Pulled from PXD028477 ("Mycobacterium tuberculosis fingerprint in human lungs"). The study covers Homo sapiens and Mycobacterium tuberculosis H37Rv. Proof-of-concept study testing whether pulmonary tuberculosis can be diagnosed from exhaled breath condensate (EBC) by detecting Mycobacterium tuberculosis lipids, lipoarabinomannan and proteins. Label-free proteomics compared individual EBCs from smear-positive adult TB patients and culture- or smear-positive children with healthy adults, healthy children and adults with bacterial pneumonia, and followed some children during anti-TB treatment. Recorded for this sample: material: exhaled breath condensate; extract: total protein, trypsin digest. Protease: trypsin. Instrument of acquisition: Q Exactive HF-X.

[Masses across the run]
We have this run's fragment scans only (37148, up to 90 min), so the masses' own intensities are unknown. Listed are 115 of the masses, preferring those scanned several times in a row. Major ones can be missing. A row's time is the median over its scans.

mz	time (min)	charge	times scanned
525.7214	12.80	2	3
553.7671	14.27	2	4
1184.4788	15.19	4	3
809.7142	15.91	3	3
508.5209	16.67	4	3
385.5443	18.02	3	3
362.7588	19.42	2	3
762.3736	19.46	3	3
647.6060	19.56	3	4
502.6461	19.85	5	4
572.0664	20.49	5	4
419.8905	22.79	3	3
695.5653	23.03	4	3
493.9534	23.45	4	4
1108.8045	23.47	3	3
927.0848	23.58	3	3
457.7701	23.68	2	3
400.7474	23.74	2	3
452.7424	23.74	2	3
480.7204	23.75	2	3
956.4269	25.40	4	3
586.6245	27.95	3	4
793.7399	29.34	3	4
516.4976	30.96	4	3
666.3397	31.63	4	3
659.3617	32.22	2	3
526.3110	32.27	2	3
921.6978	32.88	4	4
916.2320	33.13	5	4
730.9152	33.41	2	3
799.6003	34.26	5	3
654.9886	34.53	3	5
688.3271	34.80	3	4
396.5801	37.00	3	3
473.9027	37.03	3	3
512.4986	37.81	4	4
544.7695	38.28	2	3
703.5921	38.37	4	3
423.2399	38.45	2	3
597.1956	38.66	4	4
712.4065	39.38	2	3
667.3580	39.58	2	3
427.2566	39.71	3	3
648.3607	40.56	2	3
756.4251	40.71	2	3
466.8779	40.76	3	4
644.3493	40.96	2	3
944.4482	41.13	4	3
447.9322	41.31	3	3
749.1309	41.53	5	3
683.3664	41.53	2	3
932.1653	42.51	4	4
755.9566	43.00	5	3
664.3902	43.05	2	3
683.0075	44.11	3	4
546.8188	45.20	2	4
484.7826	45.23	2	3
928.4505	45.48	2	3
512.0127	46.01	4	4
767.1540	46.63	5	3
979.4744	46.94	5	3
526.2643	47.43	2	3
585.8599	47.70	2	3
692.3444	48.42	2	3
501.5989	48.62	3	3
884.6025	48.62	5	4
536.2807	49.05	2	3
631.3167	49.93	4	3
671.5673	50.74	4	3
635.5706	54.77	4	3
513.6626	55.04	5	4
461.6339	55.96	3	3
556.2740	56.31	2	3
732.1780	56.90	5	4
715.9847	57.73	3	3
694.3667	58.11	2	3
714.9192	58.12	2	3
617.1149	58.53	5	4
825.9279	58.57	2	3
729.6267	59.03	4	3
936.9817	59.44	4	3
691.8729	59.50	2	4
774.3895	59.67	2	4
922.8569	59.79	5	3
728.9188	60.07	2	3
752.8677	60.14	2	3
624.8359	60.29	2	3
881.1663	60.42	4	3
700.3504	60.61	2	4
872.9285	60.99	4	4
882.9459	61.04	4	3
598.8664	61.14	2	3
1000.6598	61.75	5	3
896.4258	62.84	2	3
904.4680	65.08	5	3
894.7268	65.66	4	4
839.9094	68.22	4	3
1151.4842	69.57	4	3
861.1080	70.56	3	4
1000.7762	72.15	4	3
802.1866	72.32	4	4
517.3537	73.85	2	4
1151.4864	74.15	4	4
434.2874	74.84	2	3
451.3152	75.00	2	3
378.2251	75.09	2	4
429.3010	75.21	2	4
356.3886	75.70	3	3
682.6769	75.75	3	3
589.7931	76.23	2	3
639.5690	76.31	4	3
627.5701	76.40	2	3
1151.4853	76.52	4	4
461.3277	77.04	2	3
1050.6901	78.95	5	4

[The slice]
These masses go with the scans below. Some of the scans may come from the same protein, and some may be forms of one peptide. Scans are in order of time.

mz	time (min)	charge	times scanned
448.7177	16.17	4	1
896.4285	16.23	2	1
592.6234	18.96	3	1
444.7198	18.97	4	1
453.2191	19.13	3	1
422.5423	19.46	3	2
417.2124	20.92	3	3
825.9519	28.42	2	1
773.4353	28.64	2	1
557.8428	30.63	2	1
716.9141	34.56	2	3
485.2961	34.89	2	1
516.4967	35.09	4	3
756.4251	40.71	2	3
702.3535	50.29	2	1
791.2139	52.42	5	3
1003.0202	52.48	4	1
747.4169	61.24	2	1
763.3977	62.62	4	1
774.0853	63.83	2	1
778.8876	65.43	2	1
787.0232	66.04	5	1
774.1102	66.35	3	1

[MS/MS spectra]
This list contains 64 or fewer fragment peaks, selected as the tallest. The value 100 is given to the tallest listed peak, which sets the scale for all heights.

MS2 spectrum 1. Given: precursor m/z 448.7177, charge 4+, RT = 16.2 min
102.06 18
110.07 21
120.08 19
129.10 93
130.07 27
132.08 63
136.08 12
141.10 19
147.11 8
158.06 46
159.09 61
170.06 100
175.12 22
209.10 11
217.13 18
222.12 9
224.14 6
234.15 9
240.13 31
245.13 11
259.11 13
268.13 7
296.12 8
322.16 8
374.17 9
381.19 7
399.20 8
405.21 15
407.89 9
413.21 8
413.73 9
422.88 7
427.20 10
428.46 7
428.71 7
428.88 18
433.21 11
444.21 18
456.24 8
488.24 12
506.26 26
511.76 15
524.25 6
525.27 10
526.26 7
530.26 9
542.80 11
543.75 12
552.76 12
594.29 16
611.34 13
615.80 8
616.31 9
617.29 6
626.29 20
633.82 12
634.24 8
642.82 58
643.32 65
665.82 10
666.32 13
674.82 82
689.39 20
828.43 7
Candidate peptides:
1. WEKPFEM(+15.99)K(+57.02)HTTER (confidence 90%)
Fragment ions:
- y1, 175.12
- y3, 405.21
- y4, 506.26
- y5, 643.32
- y5²⁺, 322.16
- y6, 828.43
- y7²⁺, 488.24
- y8²⁺, 552.76
- y9²⁺, 626.29
- y10²⁺, 674.82
- y7-CH4SO²⁺, 456.24
- y8-H2O²⁺, 543.75
- y9-CH4SO²⁺, 594.29
- y9-H2O²⁺, 617.29
- y10-CH4SO²⁺, 642.82
- y10-H2O²⁺, 665.82
- b3-NH3, 427.20
- b4-NH3, 524.25
- precursor-H2O⁴⁺, 444.21
- PFE internal, 374.17
- immonium E, 102.06
- immonium H, 110.07
- immonium F, 120.08
- immonium W, 159.09
- y10-H2O²⁺+i, 666.32

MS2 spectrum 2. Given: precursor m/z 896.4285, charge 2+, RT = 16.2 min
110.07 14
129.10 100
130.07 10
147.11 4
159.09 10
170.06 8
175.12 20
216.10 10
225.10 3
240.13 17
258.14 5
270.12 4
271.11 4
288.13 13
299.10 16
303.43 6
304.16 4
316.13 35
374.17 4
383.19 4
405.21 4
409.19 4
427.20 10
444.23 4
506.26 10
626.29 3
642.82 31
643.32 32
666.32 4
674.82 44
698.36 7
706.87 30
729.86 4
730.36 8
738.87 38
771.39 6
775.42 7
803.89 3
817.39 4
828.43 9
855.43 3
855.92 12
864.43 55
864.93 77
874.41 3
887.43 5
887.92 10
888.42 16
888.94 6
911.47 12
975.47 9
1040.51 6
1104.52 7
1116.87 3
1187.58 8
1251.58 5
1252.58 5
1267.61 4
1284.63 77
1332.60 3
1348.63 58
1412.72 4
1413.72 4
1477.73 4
Same neutral mass as scan 1, in a different charge state and at about the same time. Recurring here: scan 1's y1, y3, y4, y5, y6, y9²⁺ and y10²⁺.
Candidate peptides:
1. WEKPFEM(+15.99)K(+57.02)HTTER (confidence 75%)
Fragment ions:
- y1, 175.12
- y2, 304.16
- y3, 405.21
- y4, 506.26
- y5, 643.32
- y6, 828.43
- y7, 975.47
- y8, 1104.52
- y9, 1251.58
- y9²⁺, 626.29
- y10, 1348.63
- y10²⁺, 674.82
- y11²⁺, 738.87
- b2, 316.13
- b3, 444.23
- b6, 817.39
- y7-CH4SO, 911.47
- y8-CH4SO, 1040.51
- y9-CH4SO, 1187.58
- y10-CH4SO, 1284.63
- y10-CH4SO²⁺, 642.82
- y11-CH4SO, 1412.72
- y11-CH4SO²⁺, 706.87
- y11-H2O²⁺, 729.86
- b3-NH3, 427.20
- a2, 288.13
- precursor-CH4SO²⁺, 864.43
- precursor-H2O²⁺, 887.43
- precursor-NH3²⁺, 887.92
- PFE internal, 374.17
- immonium H, 110.07
- immonium W, 159.09
- precursor-CH4SO²⁺+i, 864.93
- precursor-NH3²⁺+i, 888.42
- y9+i, 1252.58
- y11-CH4SO+i, 1413.72

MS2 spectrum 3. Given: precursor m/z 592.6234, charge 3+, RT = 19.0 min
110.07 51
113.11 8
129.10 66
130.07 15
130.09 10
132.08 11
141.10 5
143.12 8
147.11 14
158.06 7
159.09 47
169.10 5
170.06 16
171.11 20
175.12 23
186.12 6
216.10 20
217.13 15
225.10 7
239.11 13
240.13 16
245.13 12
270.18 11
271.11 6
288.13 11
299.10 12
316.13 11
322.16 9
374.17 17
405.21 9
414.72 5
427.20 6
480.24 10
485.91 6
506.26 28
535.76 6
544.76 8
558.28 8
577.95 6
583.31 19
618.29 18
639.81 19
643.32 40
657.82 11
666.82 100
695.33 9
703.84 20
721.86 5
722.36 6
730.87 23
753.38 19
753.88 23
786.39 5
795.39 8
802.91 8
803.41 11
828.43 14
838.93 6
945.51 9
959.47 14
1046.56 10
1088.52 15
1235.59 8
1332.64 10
Against scan 1, the neutral mass is about 15.99 Da lighter. The peaks in common include that scan's y1, y3, y4, y5, y5²⁺ and y6. Moved by the same mass, divided by the ion's charge: that scan's y7²⁺ to 480.24, y8²⁺ to 544.76, y9²⁺ to 618.29, y10²⁺ to 666.82.
Candidate peptides:
1. WEKPFEMK(+57.02)HTTER (confidence 90%)
Fragment ions:
- y1, 175.12
- y3, 405.21
- y4, 506.26
- y5, 643.32
- y5²⁺, 322.16
- y6, 828.43
- y6²⁺, 414.72
- y7, 959.47
- y7²⁺, 480.24
- y8, 1088.52
- y8²⁺, 544.76
- y9, 1235.59
- y9²⁺, 618.29
- y10, 1332.64
- y10²⁺, 666.82
- y11²⁺, 730.87
- y12²⁺, 795.39
- b2, 316.13
- y8-H2O²⁺, 535.76
- y10-H2O²⁺, 657.82
- y11-H2O²⁺, 721.86
- y11-NH3²⁺, 722.36
- y12-H2O²⁺, 786.39
- b3-NH3, 427.20
- a2, 288.13
- PF-CO internal, 217.13
- HT internal, 239.11
- PF internal, 245.13
- PFE internal, 374.17
- immonium H, 110.07
- immonium W, 159.09

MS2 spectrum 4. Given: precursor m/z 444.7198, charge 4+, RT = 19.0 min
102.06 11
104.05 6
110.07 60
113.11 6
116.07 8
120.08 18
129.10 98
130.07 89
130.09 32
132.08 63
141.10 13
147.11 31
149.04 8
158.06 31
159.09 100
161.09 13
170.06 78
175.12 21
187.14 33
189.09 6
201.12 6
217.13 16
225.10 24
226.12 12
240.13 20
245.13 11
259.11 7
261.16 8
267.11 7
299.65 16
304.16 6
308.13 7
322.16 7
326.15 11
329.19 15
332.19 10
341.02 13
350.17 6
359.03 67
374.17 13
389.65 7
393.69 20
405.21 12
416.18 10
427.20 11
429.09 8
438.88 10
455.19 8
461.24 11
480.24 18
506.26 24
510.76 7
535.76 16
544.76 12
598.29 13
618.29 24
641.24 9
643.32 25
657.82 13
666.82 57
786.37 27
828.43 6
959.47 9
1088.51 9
The same neutral mass as scan 3, at another charge and at about the same time. Recurring here: that scan's y5²⁺, y6, y7, y7²⁺, y8, y8²⁺, y9²⁺ and y10²⁺.
Candidate peptides:
1. WEKPFEMK(+57.02)HTTER (confidence 90%)
Fragment ions:
- y1, 175.12
- y2, 304.16
- y3, 405.21
- y4, 506.26
- y5, 643.32
- y5²⁺, 322.16
- y6, 828.43
- y7, 959.47
- y7²⁺, 480.24
- y8, 1088.51
- y8²⁺, 544.76
- y9²⁺, 618.29
- y10²⁺, 666.82
- y8-H2O²⁺, 535.76
- y10-H2O²⁺, 657.82
- b3-NH3, 427.20
- PFE internal, 374.17
- immonium E, 102.06
- immonium M, 104.05
- immonium H, 110.07
- immonium F, 120.08
- immonium W, 159.09

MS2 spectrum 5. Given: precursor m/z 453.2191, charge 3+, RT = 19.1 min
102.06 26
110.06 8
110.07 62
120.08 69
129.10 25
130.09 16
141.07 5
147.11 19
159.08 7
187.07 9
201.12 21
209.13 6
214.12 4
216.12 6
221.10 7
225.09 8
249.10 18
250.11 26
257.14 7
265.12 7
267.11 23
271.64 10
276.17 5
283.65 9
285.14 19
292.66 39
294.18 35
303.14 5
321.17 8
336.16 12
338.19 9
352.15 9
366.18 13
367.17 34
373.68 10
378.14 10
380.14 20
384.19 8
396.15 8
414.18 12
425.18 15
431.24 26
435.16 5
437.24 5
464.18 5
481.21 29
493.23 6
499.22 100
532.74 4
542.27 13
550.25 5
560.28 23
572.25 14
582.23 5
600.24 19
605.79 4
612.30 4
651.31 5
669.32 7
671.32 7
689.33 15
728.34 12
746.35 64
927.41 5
Candidate peptides:
1. MHTLWQ(+0.98)EHFK (confidence 98%)
Source protein: Coiled-coil domain-containing protein 178 (CCDC178, Q5BJE1)
Fragment ions:
- y1, 147.11
- y2, 294.18
- y3, 431.24
- y3²⁺, 216.12
- y4, 560.28
- y5, 689.33
- b5, 669.32
- b7, 927.41
- b8²⁺, 532.74
- y1-H2O, 129.10
- y1-NH3, 130.09
- y2-H2O, 276.17
- y4-H2O, 542.27
- y4-H2O²⁺, 271.64
- y5-H2O, 671.32
- y5-H2O²⁺, 336.16
- b5-H2O, 651.31
- EHF internal, 414.18
- WQ(+0.98)EH internal, 582.23
- immonium E, 102.06
- immonium H, 110.07
- immonium F, 120.08

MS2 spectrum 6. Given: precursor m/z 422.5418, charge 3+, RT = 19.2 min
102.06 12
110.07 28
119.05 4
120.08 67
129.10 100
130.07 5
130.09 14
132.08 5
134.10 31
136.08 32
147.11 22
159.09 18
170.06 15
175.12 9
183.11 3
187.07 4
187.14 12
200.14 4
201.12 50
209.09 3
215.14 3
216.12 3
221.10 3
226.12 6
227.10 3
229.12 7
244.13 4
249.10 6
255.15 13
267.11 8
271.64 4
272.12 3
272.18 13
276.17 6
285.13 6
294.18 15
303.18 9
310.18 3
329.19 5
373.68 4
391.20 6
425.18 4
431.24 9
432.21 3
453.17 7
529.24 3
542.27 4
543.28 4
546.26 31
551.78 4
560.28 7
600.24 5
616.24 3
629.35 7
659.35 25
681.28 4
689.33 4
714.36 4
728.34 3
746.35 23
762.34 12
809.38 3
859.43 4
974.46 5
Candidate peptides: not identified

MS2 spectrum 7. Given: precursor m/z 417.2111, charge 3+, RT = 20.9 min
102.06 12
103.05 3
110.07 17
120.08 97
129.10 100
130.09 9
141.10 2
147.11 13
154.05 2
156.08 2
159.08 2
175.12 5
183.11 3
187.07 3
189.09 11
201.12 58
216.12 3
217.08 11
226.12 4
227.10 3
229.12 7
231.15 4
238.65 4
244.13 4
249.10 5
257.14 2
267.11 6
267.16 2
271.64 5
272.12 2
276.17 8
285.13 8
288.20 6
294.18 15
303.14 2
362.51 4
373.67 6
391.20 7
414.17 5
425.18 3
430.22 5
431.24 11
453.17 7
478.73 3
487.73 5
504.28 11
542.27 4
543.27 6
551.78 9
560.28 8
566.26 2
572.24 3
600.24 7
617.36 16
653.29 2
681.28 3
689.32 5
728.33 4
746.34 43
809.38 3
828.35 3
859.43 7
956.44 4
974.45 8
Candidate peptides:
1. FKDLGEEHFK (confidence 99%)
Fragment ions:
- y1, 147.11
- y2, 294.18
- y3, 431.24
- y3²⁺, 216.12
- y4, 560.28
- y5, 689.32
- y6, 746.34
- y6²⁺, 373.67
- y7, 859.43
- y7²⁺, 430.22
- y8, 974.45
- y8²⁺, 487.73
- y9²⁺, 551.78
- b2, 276.17
- b3, 391.20
- b4, 504.28
- b8, 956.44
- b8²⁺, 478.73
- y1-H2O, 129.10
- y1-NH3, 130.09
- y4-H2O, 542.27
- y4-H2O²⁺, 271.64
- y6-H2O, 728.33
- b4-NH3²⁺, 244.13
- GE-CO internal, 159.08
- GE internal, 187.07
- DL-CO internal, 201.12
- DL internal, 229.12
- EH-H2O internal, 249.10
- HF-CO internal, 257.14
- EH internal, 267.11
- HF internal, 285.13
- EHF internal, 414.17
- GEEH internal, 453.17
- immonium E, 102.06
- immonium H, 110.07
- immonium F, 120.08

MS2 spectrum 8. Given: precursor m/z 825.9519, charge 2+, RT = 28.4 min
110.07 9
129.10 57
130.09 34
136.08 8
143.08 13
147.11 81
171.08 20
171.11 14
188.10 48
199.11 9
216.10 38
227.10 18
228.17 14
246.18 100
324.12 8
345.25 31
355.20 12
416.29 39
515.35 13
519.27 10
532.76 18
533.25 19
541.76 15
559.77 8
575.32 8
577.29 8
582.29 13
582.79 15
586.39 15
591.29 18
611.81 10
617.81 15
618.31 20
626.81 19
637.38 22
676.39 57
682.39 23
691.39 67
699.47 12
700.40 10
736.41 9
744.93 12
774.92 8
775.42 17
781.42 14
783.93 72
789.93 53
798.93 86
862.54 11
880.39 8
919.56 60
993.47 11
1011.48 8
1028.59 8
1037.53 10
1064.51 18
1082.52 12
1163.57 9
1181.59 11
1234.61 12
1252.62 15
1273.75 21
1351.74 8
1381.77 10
Candidate peptides:
1. NTPEK(+162.05)GYLAVAVVK (confidence 70%)
Fragment ions:
- y1, 147.11
- y2, 246.18
- y3, 345.25
- y4, 416.29
- y5, 515.35
- y6, 586.39
- y7, 699.47
- y8, 862.54
- y9, 919.56
- b2, 216.10
- b10²⁺, 618.31
- y1-H2O, 129.10
- y1-NH3, 130.09
- y2-H2O, 228.17
- b9-H2O²⁺, 559.77
- a2, 188.10
- immonium Y, 136.08

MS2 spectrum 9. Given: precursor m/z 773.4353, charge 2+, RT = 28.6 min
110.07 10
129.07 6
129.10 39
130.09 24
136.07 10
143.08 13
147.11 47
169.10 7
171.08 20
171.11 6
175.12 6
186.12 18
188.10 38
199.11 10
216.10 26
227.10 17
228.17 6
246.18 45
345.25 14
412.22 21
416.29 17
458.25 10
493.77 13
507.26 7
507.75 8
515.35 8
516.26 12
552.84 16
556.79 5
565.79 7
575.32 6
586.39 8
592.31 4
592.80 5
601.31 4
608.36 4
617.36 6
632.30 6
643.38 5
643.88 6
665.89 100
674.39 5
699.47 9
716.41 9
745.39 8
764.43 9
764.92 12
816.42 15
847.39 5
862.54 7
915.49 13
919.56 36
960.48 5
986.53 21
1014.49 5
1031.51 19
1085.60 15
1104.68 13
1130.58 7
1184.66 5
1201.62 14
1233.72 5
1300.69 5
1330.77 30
Candidate peptides:
1. NTPEK(+57.02)GYLAVAVVK (confidence 90%)
Fragment ions:
- y1, 147.11
- y2, 246.18
- y3, 345.25
- y4, 416.29
- y5, 515.35
- y6, 586.39
- y7, 699.47
- y8, 862.54
- y9, 919.56
- y10, 1104.68
- y10²⁺, 552.84
- y11, 1233.72
- y11²⁺, 617.36
- y12, 1330.77
- y12²⁺, 665.89
- y13²⁺, 716.41
- b2, 216.10
- b7, 847.39
- b8, 960.48
- b9, 1031.51
- b9²⁺, 516.26
- b10, 1130.58
- b10²⁺, 565.79
- b11, 1201.62
- b11²⁺, 601.31
- b12, 1300.69
- y1-H2O, 129.10
- y1-NH3, 130.09
- y2-H2O, 228.17
- y11-H2O²⁺, 608.36
- b9-NH3, 1014.49
- b9-H2O²⁺, 507.26
- b9-NH3²⁺, 507.75
- b10-H2O²⁺, 556.79
- b11-H2O²⁺, 592.31
- b11-NH3²⁺, 592.80
- a2, 188.10
- precursor-H2O²⁺, 764.43
- precursor-NH3²⁺, 764.92
- AV internal, 171.11
- TP internal, 199.11
- PE internal, 227.10
- PEK(+57.02) internal, 412.22
- PEK(+57.02)GY internal, 632.30
- PEK(+57.02)GYL internal, 745.39
- immonium Y, 136.07

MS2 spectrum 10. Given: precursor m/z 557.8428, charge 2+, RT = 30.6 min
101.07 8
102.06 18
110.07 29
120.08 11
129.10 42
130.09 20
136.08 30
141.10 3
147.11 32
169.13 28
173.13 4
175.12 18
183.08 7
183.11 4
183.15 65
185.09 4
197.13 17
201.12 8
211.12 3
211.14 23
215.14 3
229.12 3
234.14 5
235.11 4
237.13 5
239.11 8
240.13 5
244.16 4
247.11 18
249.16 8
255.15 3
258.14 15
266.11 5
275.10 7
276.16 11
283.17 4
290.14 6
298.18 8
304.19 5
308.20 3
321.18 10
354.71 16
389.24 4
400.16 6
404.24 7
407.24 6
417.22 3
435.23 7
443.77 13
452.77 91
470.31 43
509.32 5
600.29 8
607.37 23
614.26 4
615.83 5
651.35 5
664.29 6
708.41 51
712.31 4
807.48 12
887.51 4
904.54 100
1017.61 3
Candidate peptides:
1. PLPVTHPVVR (confidence 99%)
Fragment ions:
- y1, 175.12
- y4, 470.31
- y5, 607.37
- y5²⁺, 304.19
- y6, 708.41
- y6²⁺, 354.71
- y7, 807.48
- y7²⁺, 404.24
- y8, 904.54
- y8²⁺, 452.77
- y9, 1017.61
- y9²⁺, 509.32
- b2, 211.14
- b3, 308.20
- y8-NH3, 887.51
- y8-H2O²⁺, 443.77
- a2, 183.15
- PV-CO internal, 169.13
- VT-CO internal, 173.13
- VT-H2O internal, 183.11
- PV internal, 197.13
- VT internal, 201.12
- TH-CO internal, 211.12
- TH internal, 239.11
- PVT internal, 298.18
- PVTH internal, 435.23
- immonium H, 110.07

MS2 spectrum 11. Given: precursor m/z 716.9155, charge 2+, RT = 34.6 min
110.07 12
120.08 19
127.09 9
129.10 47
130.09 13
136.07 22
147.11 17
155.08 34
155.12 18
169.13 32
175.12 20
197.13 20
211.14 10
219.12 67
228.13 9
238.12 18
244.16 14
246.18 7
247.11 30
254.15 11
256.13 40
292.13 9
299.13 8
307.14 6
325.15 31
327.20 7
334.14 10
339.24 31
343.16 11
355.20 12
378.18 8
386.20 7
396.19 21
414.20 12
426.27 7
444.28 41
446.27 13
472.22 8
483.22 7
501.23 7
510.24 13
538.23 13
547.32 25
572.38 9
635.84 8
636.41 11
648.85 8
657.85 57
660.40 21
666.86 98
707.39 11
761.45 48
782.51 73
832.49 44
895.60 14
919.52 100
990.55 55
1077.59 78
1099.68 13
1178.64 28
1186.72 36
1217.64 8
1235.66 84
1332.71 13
Candidate peptides:
1. M(+15.99)VSGFIPLKPTVK (confidence 99%)
Fragment ions:
- y1, 147.11
- y2, 246.18
- y4, 444.28
- y5, 572.38
- y7, 782.51
- y8, 895.60
- y10, 1099.68
- y11, 1186.72
- b2, 247.11
- b3, 334.14
- b5, 538.23
- y1-H2O, 129.10
- y1-NH3, 130.09
- y4-H2O, 426.27
- a2, 219.12
- a5, 510.24
- SGF internal, 292.13
- KPT internal, 327.20
- PLK internal, 339.24
- PLKPTV internal, 636.41
- immonium F, 120.08
Further peaks fit a co-eluting peptide: VPGTSASATLTGLTR (2+), giving y1 175.12, b2 197.13, b3 254.15, b4 355.20, y4 446.27, y5 547.32, y6 660.40, y7 761.45, y8 832.49, y9 919.52, y10 990.55, y11 1077.59, y12 1178.64, y13 1235.66, y14 1332.71

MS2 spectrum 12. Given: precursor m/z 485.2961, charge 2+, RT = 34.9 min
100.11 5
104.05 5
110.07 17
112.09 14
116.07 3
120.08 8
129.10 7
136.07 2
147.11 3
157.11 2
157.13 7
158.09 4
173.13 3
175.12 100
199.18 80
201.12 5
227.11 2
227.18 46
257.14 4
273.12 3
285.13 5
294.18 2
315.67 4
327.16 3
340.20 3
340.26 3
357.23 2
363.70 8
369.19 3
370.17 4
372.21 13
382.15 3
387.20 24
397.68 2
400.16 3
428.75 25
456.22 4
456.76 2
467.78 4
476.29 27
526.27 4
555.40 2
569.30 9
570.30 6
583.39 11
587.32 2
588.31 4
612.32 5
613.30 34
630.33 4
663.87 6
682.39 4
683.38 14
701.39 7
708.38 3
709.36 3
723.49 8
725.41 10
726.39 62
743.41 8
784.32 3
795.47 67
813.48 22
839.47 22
Candidate peptides:
1. LLLSRPDR (confidence 98%)
Fragment ions:
- y1, 175.12
- y3, 387.20
- y5, 630.33
- y5²⁺, 315.67
- y6, 743.41
- y6²⁺, 372.21
- y7²⁺, 428.75
- b2, 227.18
- b3, 340.26
- b5, 583.39
- b7, 795.47
- y1-H2O, 157.11
- y1-NH3, 158.09
- y2-NH3, 273.12
- y3-H2O, 369.19
- y3-NH3, 370.17
- y4-NH3, 526.27
- y5-H2O, 612.32
- y5-NH3, 613.30
- y6-H2O, 725.41
- y6-NH3, 726.39
- y6-NH3²⁺, 363.70
- y7-NH3, 839.47
- a2, 199.18
- a5, 555.40
- precursor-H2O²⁺, 476.29
- LS-CO internal, 173.13
- LS internal, 201.12
- LSR internal, 357.23
- SRPD internal, 456.22
- immonium R-NH3, 112.09

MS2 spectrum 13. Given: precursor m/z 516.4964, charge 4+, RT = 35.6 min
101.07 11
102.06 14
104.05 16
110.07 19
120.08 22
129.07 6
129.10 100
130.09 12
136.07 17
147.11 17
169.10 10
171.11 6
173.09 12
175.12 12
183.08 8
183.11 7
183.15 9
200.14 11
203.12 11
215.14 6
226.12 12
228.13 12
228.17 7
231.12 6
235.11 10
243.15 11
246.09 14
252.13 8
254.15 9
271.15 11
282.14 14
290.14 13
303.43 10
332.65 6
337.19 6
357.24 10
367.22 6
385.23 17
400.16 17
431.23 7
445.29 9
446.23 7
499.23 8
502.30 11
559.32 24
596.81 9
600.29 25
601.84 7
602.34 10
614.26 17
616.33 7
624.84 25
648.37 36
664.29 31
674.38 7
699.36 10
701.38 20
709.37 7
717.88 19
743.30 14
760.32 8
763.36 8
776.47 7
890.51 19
Candidate peptides:
1. DFHVDEQTTVKVPMM(+15.99)NR (confidence 50%)
2. DFHVDEQTTVKVPM(+15.99)MNR (confidence 45%)
Same sequence; the site is what is uncertain.
Fragment ions (first sequence):
- y1, 175.12
- y5, 664.29
- y5²⁺, 332.65
- y6, 763.36
- y7²⁺, 446.23
- y10²⁺, 596.81
- b3, 400.16
- b4, 499.23
- b5, 614.26
- b6, 743.30
- y5-CH4SO, 600.29
- y6-CH4SO, 699.36
- a2, 235.11
- immonium Q, 101.07
- immonium E, 102.06
- immonium M, 104.05
- immonium H, 110.07
- immonium F, 120.08

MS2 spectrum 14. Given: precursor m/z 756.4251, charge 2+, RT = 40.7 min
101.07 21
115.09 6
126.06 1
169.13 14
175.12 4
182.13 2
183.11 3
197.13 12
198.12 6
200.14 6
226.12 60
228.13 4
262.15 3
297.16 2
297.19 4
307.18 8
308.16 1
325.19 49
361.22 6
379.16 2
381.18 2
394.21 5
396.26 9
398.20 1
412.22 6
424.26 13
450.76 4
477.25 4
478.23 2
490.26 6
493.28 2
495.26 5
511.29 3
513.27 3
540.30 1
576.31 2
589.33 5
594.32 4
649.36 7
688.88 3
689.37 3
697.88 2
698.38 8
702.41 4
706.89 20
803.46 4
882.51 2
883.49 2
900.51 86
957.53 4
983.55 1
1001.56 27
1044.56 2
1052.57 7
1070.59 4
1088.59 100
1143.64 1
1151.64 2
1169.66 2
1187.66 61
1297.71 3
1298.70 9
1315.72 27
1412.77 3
Candidate peptides:
1. VPQVSTPTLVEVSR (confidence 99%)
Fragment ions:
- y1, 175.12
- y2, 262.15
- y3, 361.22
- y4, 490.26
- y5, 589.33
- y6, 702.41
- y7, 803.46
- y8, 900.51
- y8²⁺, 450.76
- y9, 1001.56
- y10, 1088.59
- y11, 1187.66
- y12, 1315.72
- y13, 1412.77
- y13²⁺, 706.89
- b2, 197.13
- b3, 325.19
- b4, 424.26
- b5, 511.29
- b11, 1151.64
- y8-H2O, 882.51
- y8-NH3, 883.49
- y9-H2O, 983.55
- y10-H2O, 1070.59
- y11-H2O, 1169.66
- y12-H2O, 1297.71
- y12-NH3, 1298.70
- y12-H2O²⁺, 649.36
- y13-H2O²⁺, 697.88
- y13-NH3²⁺, 698.38
- b3-H2O, 307.18
- b3-NH3, 308.16
- b5-H2O, 493.28
- a2, 169.13
- a3, 297.19
- a4, 396.26
- PQ-CO internal, 198.12
- QV-CO internal, 200.14
- PQ internal, 226.12
- QV internal, 228.13
- PQVS internal, 412.22
- PQVST internal, 513.27
- PTLVE internal, 540.30
- immonium Q, 101.07

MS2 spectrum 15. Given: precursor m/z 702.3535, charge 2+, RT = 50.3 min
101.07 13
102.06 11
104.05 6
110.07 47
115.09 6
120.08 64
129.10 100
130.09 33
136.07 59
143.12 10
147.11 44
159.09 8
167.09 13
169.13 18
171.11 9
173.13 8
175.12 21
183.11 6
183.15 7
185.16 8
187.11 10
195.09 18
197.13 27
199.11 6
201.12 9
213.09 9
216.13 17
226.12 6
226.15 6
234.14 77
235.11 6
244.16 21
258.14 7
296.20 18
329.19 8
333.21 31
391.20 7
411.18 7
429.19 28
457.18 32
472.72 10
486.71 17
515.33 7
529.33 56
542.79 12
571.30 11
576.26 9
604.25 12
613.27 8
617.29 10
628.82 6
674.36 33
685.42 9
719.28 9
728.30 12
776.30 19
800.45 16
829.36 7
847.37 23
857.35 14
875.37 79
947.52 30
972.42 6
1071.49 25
Candidate peptides: unknown

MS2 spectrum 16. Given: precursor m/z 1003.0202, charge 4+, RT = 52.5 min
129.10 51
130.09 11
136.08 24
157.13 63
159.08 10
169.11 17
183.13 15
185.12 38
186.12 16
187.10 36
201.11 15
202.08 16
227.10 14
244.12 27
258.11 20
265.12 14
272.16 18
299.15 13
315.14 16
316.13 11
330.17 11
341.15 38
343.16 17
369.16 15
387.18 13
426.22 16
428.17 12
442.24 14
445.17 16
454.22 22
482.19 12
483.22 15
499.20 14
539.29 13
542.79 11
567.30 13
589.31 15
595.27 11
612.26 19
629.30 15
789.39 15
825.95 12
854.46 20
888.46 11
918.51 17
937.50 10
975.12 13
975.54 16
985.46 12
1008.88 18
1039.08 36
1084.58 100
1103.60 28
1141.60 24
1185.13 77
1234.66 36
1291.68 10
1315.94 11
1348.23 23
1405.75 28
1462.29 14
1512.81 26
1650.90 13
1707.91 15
Candidate peptides:
1. AISNNEADAVTLDGGLVYEAGLKPNNLK(+57.02)PVVAEFHGTK (confidence 20%)
2. AISNNEADAVTLDGGLVYEAGLK(+57.02)PNNLKPVVAEFHGTK (confidence 20%)
Same sequence; the site is what is uncertain.
Fragment ions (first sequence):
- y4, 442.24
- y5, 589.31
- y7, 789.39
- y8, 888.46
- y10, 1084.58
- y10²⁺, 542.79
- y15, 1707.91
- y15²⁺, 854.46
- y16²⁺, 918.51
- y19²⁺, 1039.08
- y20²⁺, 1103.60
- y21²⁺, 1185.13
- y22²⁺, 1234.66
- y25²⁺, 1348.23
- y26²⁺, 1405.75
- y26³⁺, 937.50
- y27²⁺, 1462.29
- y28²⁺, 1512.81
- y28³⁺, 1008.88
- b3, 272.16
- b10, 985.46
- y1-H2O, 129.10
- y1-NH3, 130.09
- b5-NH3, 483.22
- b6-NH3, 612.26
- GT internal, 159.08
- SN internal, 202.08
- SNN internal, 316.13
- TLD internal, 330.17
- SNNE internal, 445.17
- immonium Y, 136.08

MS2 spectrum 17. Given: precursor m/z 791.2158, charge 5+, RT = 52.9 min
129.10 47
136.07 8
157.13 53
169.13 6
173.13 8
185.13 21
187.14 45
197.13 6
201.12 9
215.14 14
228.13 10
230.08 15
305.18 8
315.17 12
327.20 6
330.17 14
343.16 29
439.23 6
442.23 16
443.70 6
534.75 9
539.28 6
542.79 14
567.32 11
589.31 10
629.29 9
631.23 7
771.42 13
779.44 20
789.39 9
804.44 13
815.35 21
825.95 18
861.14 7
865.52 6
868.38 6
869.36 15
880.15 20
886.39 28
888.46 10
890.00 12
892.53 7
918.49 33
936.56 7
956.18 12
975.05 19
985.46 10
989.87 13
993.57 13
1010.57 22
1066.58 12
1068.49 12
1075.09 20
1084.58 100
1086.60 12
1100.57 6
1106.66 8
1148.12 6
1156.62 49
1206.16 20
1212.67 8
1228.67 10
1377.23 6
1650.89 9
Candidate peptides:
1. AISNNEADAVTLDGGLVYEAGLKPNNLKPVVAEFHGTK (confidence 99%)
Fragment ions:
- y3, 305.18
- y5, 589.31
- y7, 789.39
- y8, 888.46
- y10, 1084.58
- y10²⁺, 542.79
- y11, 1212.67
- y15, 1650.89
- y15²⁺, 825.95
- y16²⁺, 890.00
- y18²⁺, 975.05
- y19²⁺, 1010.57
- y20²⁺, 1075.09
- y21²⁺, 1156.62
- y21³⁺, 771.42
- y22²⁺, 1206.16
- y22³⁺, 804.44
- y24³⁺, 861.14
- y25³⁺, 880.15
- y26²⁺, 1377.23
- y26³⁺, 918.49
- y27³⁺, 956.18
- y28³⁺, 989.87
- b2, 185.13
- b6, 629.29
- b8, 815.35
- b9, 886.39
- b10, 985.46
- y1-H2O, 129.10
- y21-NH3²⁺, 1148.12
- b9-H2O, 868.38
- b9-NH3, 869.36
- b11-H2O, 1068.49
- a2, 157.13
- PV-CO internal, 169.13
- IS-CO internal, 173.13
- TL-CO internal, 187.14
- PV internal, 197.13
- IS internal, 201.12
- TL internal, 215.14
- NL internal, 228.13
- DGG internal, 230.08
- ISN internal, 315.17
- GGLV internal, 327.20
- TLD internal, 330.17
- LDGG internal, 343.16
- PNNL internal, 439.23
- PNNLK internal, 567.32
- immonium Y, 136.07

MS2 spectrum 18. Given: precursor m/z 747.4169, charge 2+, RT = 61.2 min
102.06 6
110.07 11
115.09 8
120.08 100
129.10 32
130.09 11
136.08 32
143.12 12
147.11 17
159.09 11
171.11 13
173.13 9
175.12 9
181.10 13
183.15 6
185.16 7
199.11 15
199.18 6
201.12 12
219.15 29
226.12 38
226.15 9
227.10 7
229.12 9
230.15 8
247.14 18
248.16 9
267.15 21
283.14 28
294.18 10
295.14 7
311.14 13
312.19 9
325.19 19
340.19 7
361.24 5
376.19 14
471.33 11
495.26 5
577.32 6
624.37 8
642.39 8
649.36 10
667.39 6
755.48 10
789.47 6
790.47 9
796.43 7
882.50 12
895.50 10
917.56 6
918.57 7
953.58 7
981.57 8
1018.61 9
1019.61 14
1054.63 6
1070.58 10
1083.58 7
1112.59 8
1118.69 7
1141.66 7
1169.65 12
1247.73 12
Candidate peptides:
1. VPQVSTPT(-18.01)LVEVSR (confidence 15%)
2. VPQVSTPTLVE(-18.01)VSR (confidence 10%)
3. VPQVSTPTLVEVS(-18.01)R (confidence 10%)
Same sequence; the site is what is uncertain.
Fragment ions (first sequence):
- y1, 175.12
- y8, 882.50
- y10, 1070.58
- y11, 1169.65
- y12²⁺, 649.36
- b3, 325.19
- immonium E, 102.06

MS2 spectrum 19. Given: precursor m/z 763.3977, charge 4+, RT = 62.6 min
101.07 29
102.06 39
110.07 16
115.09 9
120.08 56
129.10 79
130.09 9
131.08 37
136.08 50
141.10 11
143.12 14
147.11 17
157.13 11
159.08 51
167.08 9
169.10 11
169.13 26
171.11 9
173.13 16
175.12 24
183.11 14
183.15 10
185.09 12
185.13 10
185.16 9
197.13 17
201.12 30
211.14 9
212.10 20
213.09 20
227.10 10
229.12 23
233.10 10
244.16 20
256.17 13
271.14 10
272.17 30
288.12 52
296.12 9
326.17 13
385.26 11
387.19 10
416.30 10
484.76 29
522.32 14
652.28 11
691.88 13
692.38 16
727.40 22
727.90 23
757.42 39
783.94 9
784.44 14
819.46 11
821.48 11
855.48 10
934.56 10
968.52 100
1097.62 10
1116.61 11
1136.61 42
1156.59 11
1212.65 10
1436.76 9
Candidate peptides:
1. SAEVEMTAYVILAHVTAQPAPNPEDLKR (confidence 90%)
Fragment ions:
- y1, 175.12
- y3, 416.30
- y6, 757.42
- y8, 968.52
- y8²⁺, 484.76
- y10, 1136.61
- y13, 1436.76
- y20²⁺, 1116.61
- b2, 159.08
- b3, 288.12
- b4, 387.19
- a2, 131.08
- immonium Q, 101.07
- immonium E, 102.06
- immonium H, 110.07
- immonium Y, 136.08

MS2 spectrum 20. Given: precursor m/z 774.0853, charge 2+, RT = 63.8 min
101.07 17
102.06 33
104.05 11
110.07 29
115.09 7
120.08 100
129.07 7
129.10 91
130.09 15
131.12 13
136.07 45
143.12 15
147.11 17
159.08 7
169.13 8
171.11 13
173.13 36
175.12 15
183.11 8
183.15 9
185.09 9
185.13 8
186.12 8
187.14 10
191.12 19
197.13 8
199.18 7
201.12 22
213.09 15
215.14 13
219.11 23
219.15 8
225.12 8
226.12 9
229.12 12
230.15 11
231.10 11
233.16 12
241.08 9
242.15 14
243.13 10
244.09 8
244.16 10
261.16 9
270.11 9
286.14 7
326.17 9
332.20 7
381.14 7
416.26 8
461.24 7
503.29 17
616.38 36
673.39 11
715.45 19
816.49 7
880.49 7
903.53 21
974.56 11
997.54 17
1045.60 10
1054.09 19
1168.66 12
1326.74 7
Candidate peptides: none found
A peptide near this m/z would explain some peaks: AFLEVNEEGSEAAASTVISIAGR (3+), giving y1 175.12, b2 219.11, b3 332.20, y4 416.26, b4 461.24, y5 503.29, y6 616.38, y7 715.45, y8 816.49, y9 903.53, y10 974.56, y11 1045.60

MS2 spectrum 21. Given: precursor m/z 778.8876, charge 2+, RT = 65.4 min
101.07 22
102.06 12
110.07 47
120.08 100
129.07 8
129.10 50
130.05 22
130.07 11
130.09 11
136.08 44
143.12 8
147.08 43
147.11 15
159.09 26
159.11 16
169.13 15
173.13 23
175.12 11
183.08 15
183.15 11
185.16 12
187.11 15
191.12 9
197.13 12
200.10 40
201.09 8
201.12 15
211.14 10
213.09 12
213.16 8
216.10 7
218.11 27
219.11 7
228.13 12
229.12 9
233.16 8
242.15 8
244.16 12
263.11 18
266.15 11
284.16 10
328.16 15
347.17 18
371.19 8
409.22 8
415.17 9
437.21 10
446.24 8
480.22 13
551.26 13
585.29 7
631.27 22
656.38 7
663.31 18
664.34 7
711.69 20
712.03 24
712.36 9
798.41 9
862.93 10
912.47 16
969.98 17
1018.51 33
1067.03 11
Candidate peptides:
1. VDLQEINNWVQAQ (confidence 75%)
Fragment ions:
- y1, 147.08
- y2, 218.11
- b5, 585.29
- y1-H2O, 129.07
- y1-NH3, 130.05
- y2-H2O, 200.10
- y2-NH3, 201.09
- y3-H2O, 328.16
- a2, 187.11
- immonium Q, 101.07
- immonium E, 102.06
- immonium W, 159.09

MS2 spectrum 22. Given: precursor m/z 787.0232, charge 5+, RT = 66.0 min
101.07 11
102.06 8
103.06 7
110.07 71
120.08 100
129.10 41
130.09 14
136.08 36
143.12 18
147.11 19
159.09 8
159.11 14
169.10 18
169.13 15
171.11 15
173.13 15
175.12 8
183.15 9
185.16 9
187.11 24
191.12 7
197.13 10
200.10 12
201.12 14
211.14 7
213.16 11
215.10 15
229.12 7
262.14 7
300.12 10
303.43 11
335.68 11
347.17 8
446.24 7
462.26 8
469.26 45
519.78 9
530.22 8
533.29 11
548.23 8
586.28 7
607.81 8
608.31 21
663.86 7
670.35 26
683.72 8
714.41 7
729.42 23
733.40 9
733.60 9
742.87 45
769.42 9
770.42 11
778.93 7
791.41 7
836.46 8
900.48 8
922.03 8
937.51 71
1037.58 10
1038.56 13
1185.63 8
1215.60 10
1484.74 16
Candidate peptides: unknown

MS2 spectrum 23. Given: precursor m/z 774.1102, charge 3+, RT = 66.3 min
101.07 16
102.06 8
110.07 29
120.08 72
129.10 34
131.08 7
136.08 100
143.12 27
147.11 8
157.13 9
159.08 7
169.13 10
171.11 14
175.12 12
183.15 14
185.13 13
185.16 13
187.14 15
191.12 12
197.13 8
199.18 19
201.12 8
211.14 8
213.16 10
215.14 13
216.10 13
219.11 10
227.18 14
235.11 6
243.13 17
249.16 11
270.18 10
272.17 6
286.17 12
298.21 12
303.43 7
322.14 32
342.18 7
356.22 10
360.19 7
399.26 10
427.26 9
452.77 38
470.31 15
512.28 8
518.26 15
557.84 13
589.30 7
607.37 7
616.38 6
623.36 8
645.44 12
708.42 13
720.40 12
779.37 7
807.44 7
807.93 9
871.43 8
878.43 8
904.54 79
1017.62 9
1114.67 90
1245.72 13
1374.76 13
Relative to scan 10, the neutral mass is about 1205.64 Da heavier. The peaks in common include that scan's y1, y4, y5, y6, y8, y8²⁺ and y9.
Candidate peptides:
1. SAYITIALLEMPLPVTHPVVR (confidence 99%)
Fragment ions:
- y1, 175.12
- y4, 470.31
- y5, 607.37
- y6, 708.42
- y8, 904.54
- y8²⁺, 452.77
- y9, 1017.62
- y10, 1114.67
- y10²⁺, 557.84
- y11, 1245.72
- y11²⁺, 623.36
- y12, 1374.76
- b2, 159.08
- b3, 322.14
- b7, 720.40
- b5-H2O, 518.26
- a2, 131.08
- IA-CO internal, 157.13
- PV-CO internal, 169.13
- PL-CO internal, 183.15
- IA internal, 185.13
- IT-CO internal, 187.14
- PV internal, 197.13
- LL-CO internal, 199.18
- VT internal, 201.12
- PL internal, 211.14
- IT internal, 215.14
- LL internal, 227.18
- AY internal, 235.11
- LE internal, 243.13
- TIA internal, 286.17
- IAL internal, 298.21
- MPL internal, 342.18
- LLE internal, 356.22
- ITIA internal, 399.26
- ALLE internal, 427.26
- immonium E, 102.06
- immonium H, 110.07
- immonium Y, 136.08

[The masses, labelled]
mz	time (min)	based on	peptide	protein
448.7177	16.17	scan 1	WEKPFEM(+15.99)K(+57.02)HTTER	-
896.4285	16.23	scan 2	WEKPFEM(+15.99)K(+57.02)HTTER (uncertain)	-
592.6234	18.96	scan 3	WEKPFEMK(+57.02)HTTER	-
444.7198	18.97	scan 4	WEKPFEMK(+57.02)HTTER	-
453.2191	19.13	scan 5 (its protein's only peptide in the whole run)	MHTLWQ(+0.98)EHFK	CCDC178 (rests on one peptide)
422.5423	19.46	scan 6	unlabelled	-
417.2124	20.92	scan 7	FKDLGEEHFK	-
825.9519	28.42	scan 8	NTPEK(+162.05)GYLAVAVVK (uncertain)	-
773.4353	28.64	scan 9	NTPEK(+57.02)GYLAVAVVK	-
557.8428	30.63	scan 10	PLPVTHPVVR	-
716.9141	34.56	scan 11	M(+15.99)VSGFIPLKPTVK	-
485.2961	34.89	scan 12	LLLSRPDR	-
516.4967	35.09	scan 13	DFHVDEQTTVKVPMM(+15.99)NR (site uncertain)	-
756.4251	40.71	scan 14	VPQVSTPTLVEVSR	-
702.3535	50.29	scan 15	unlabelled	-
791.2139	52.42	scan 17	AISNNEADAVTLDGGLVYEAGLKPNNLKPVVAEFHGTK	-
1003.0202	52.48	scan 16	AISNNEADAVTLDGGLVYEAGLKPNNLK(+57.02)PVVAEFHGTK (only a guess)	-
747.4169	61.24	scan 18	VPQVSTPT(-18.01)LVEVSR (only a guess)	-
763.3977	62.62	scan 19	SAEVEMTAYVILAHVTAQPAPNPEDLKR	-
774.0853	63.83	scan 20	unlabelled	-
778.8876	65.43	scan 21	VDLQEINNWVQAQ (uncertain)	-
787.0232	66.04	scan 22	unlabelled	-
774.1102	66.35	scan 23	SAYITIALLEMPLPVTHPVVR	-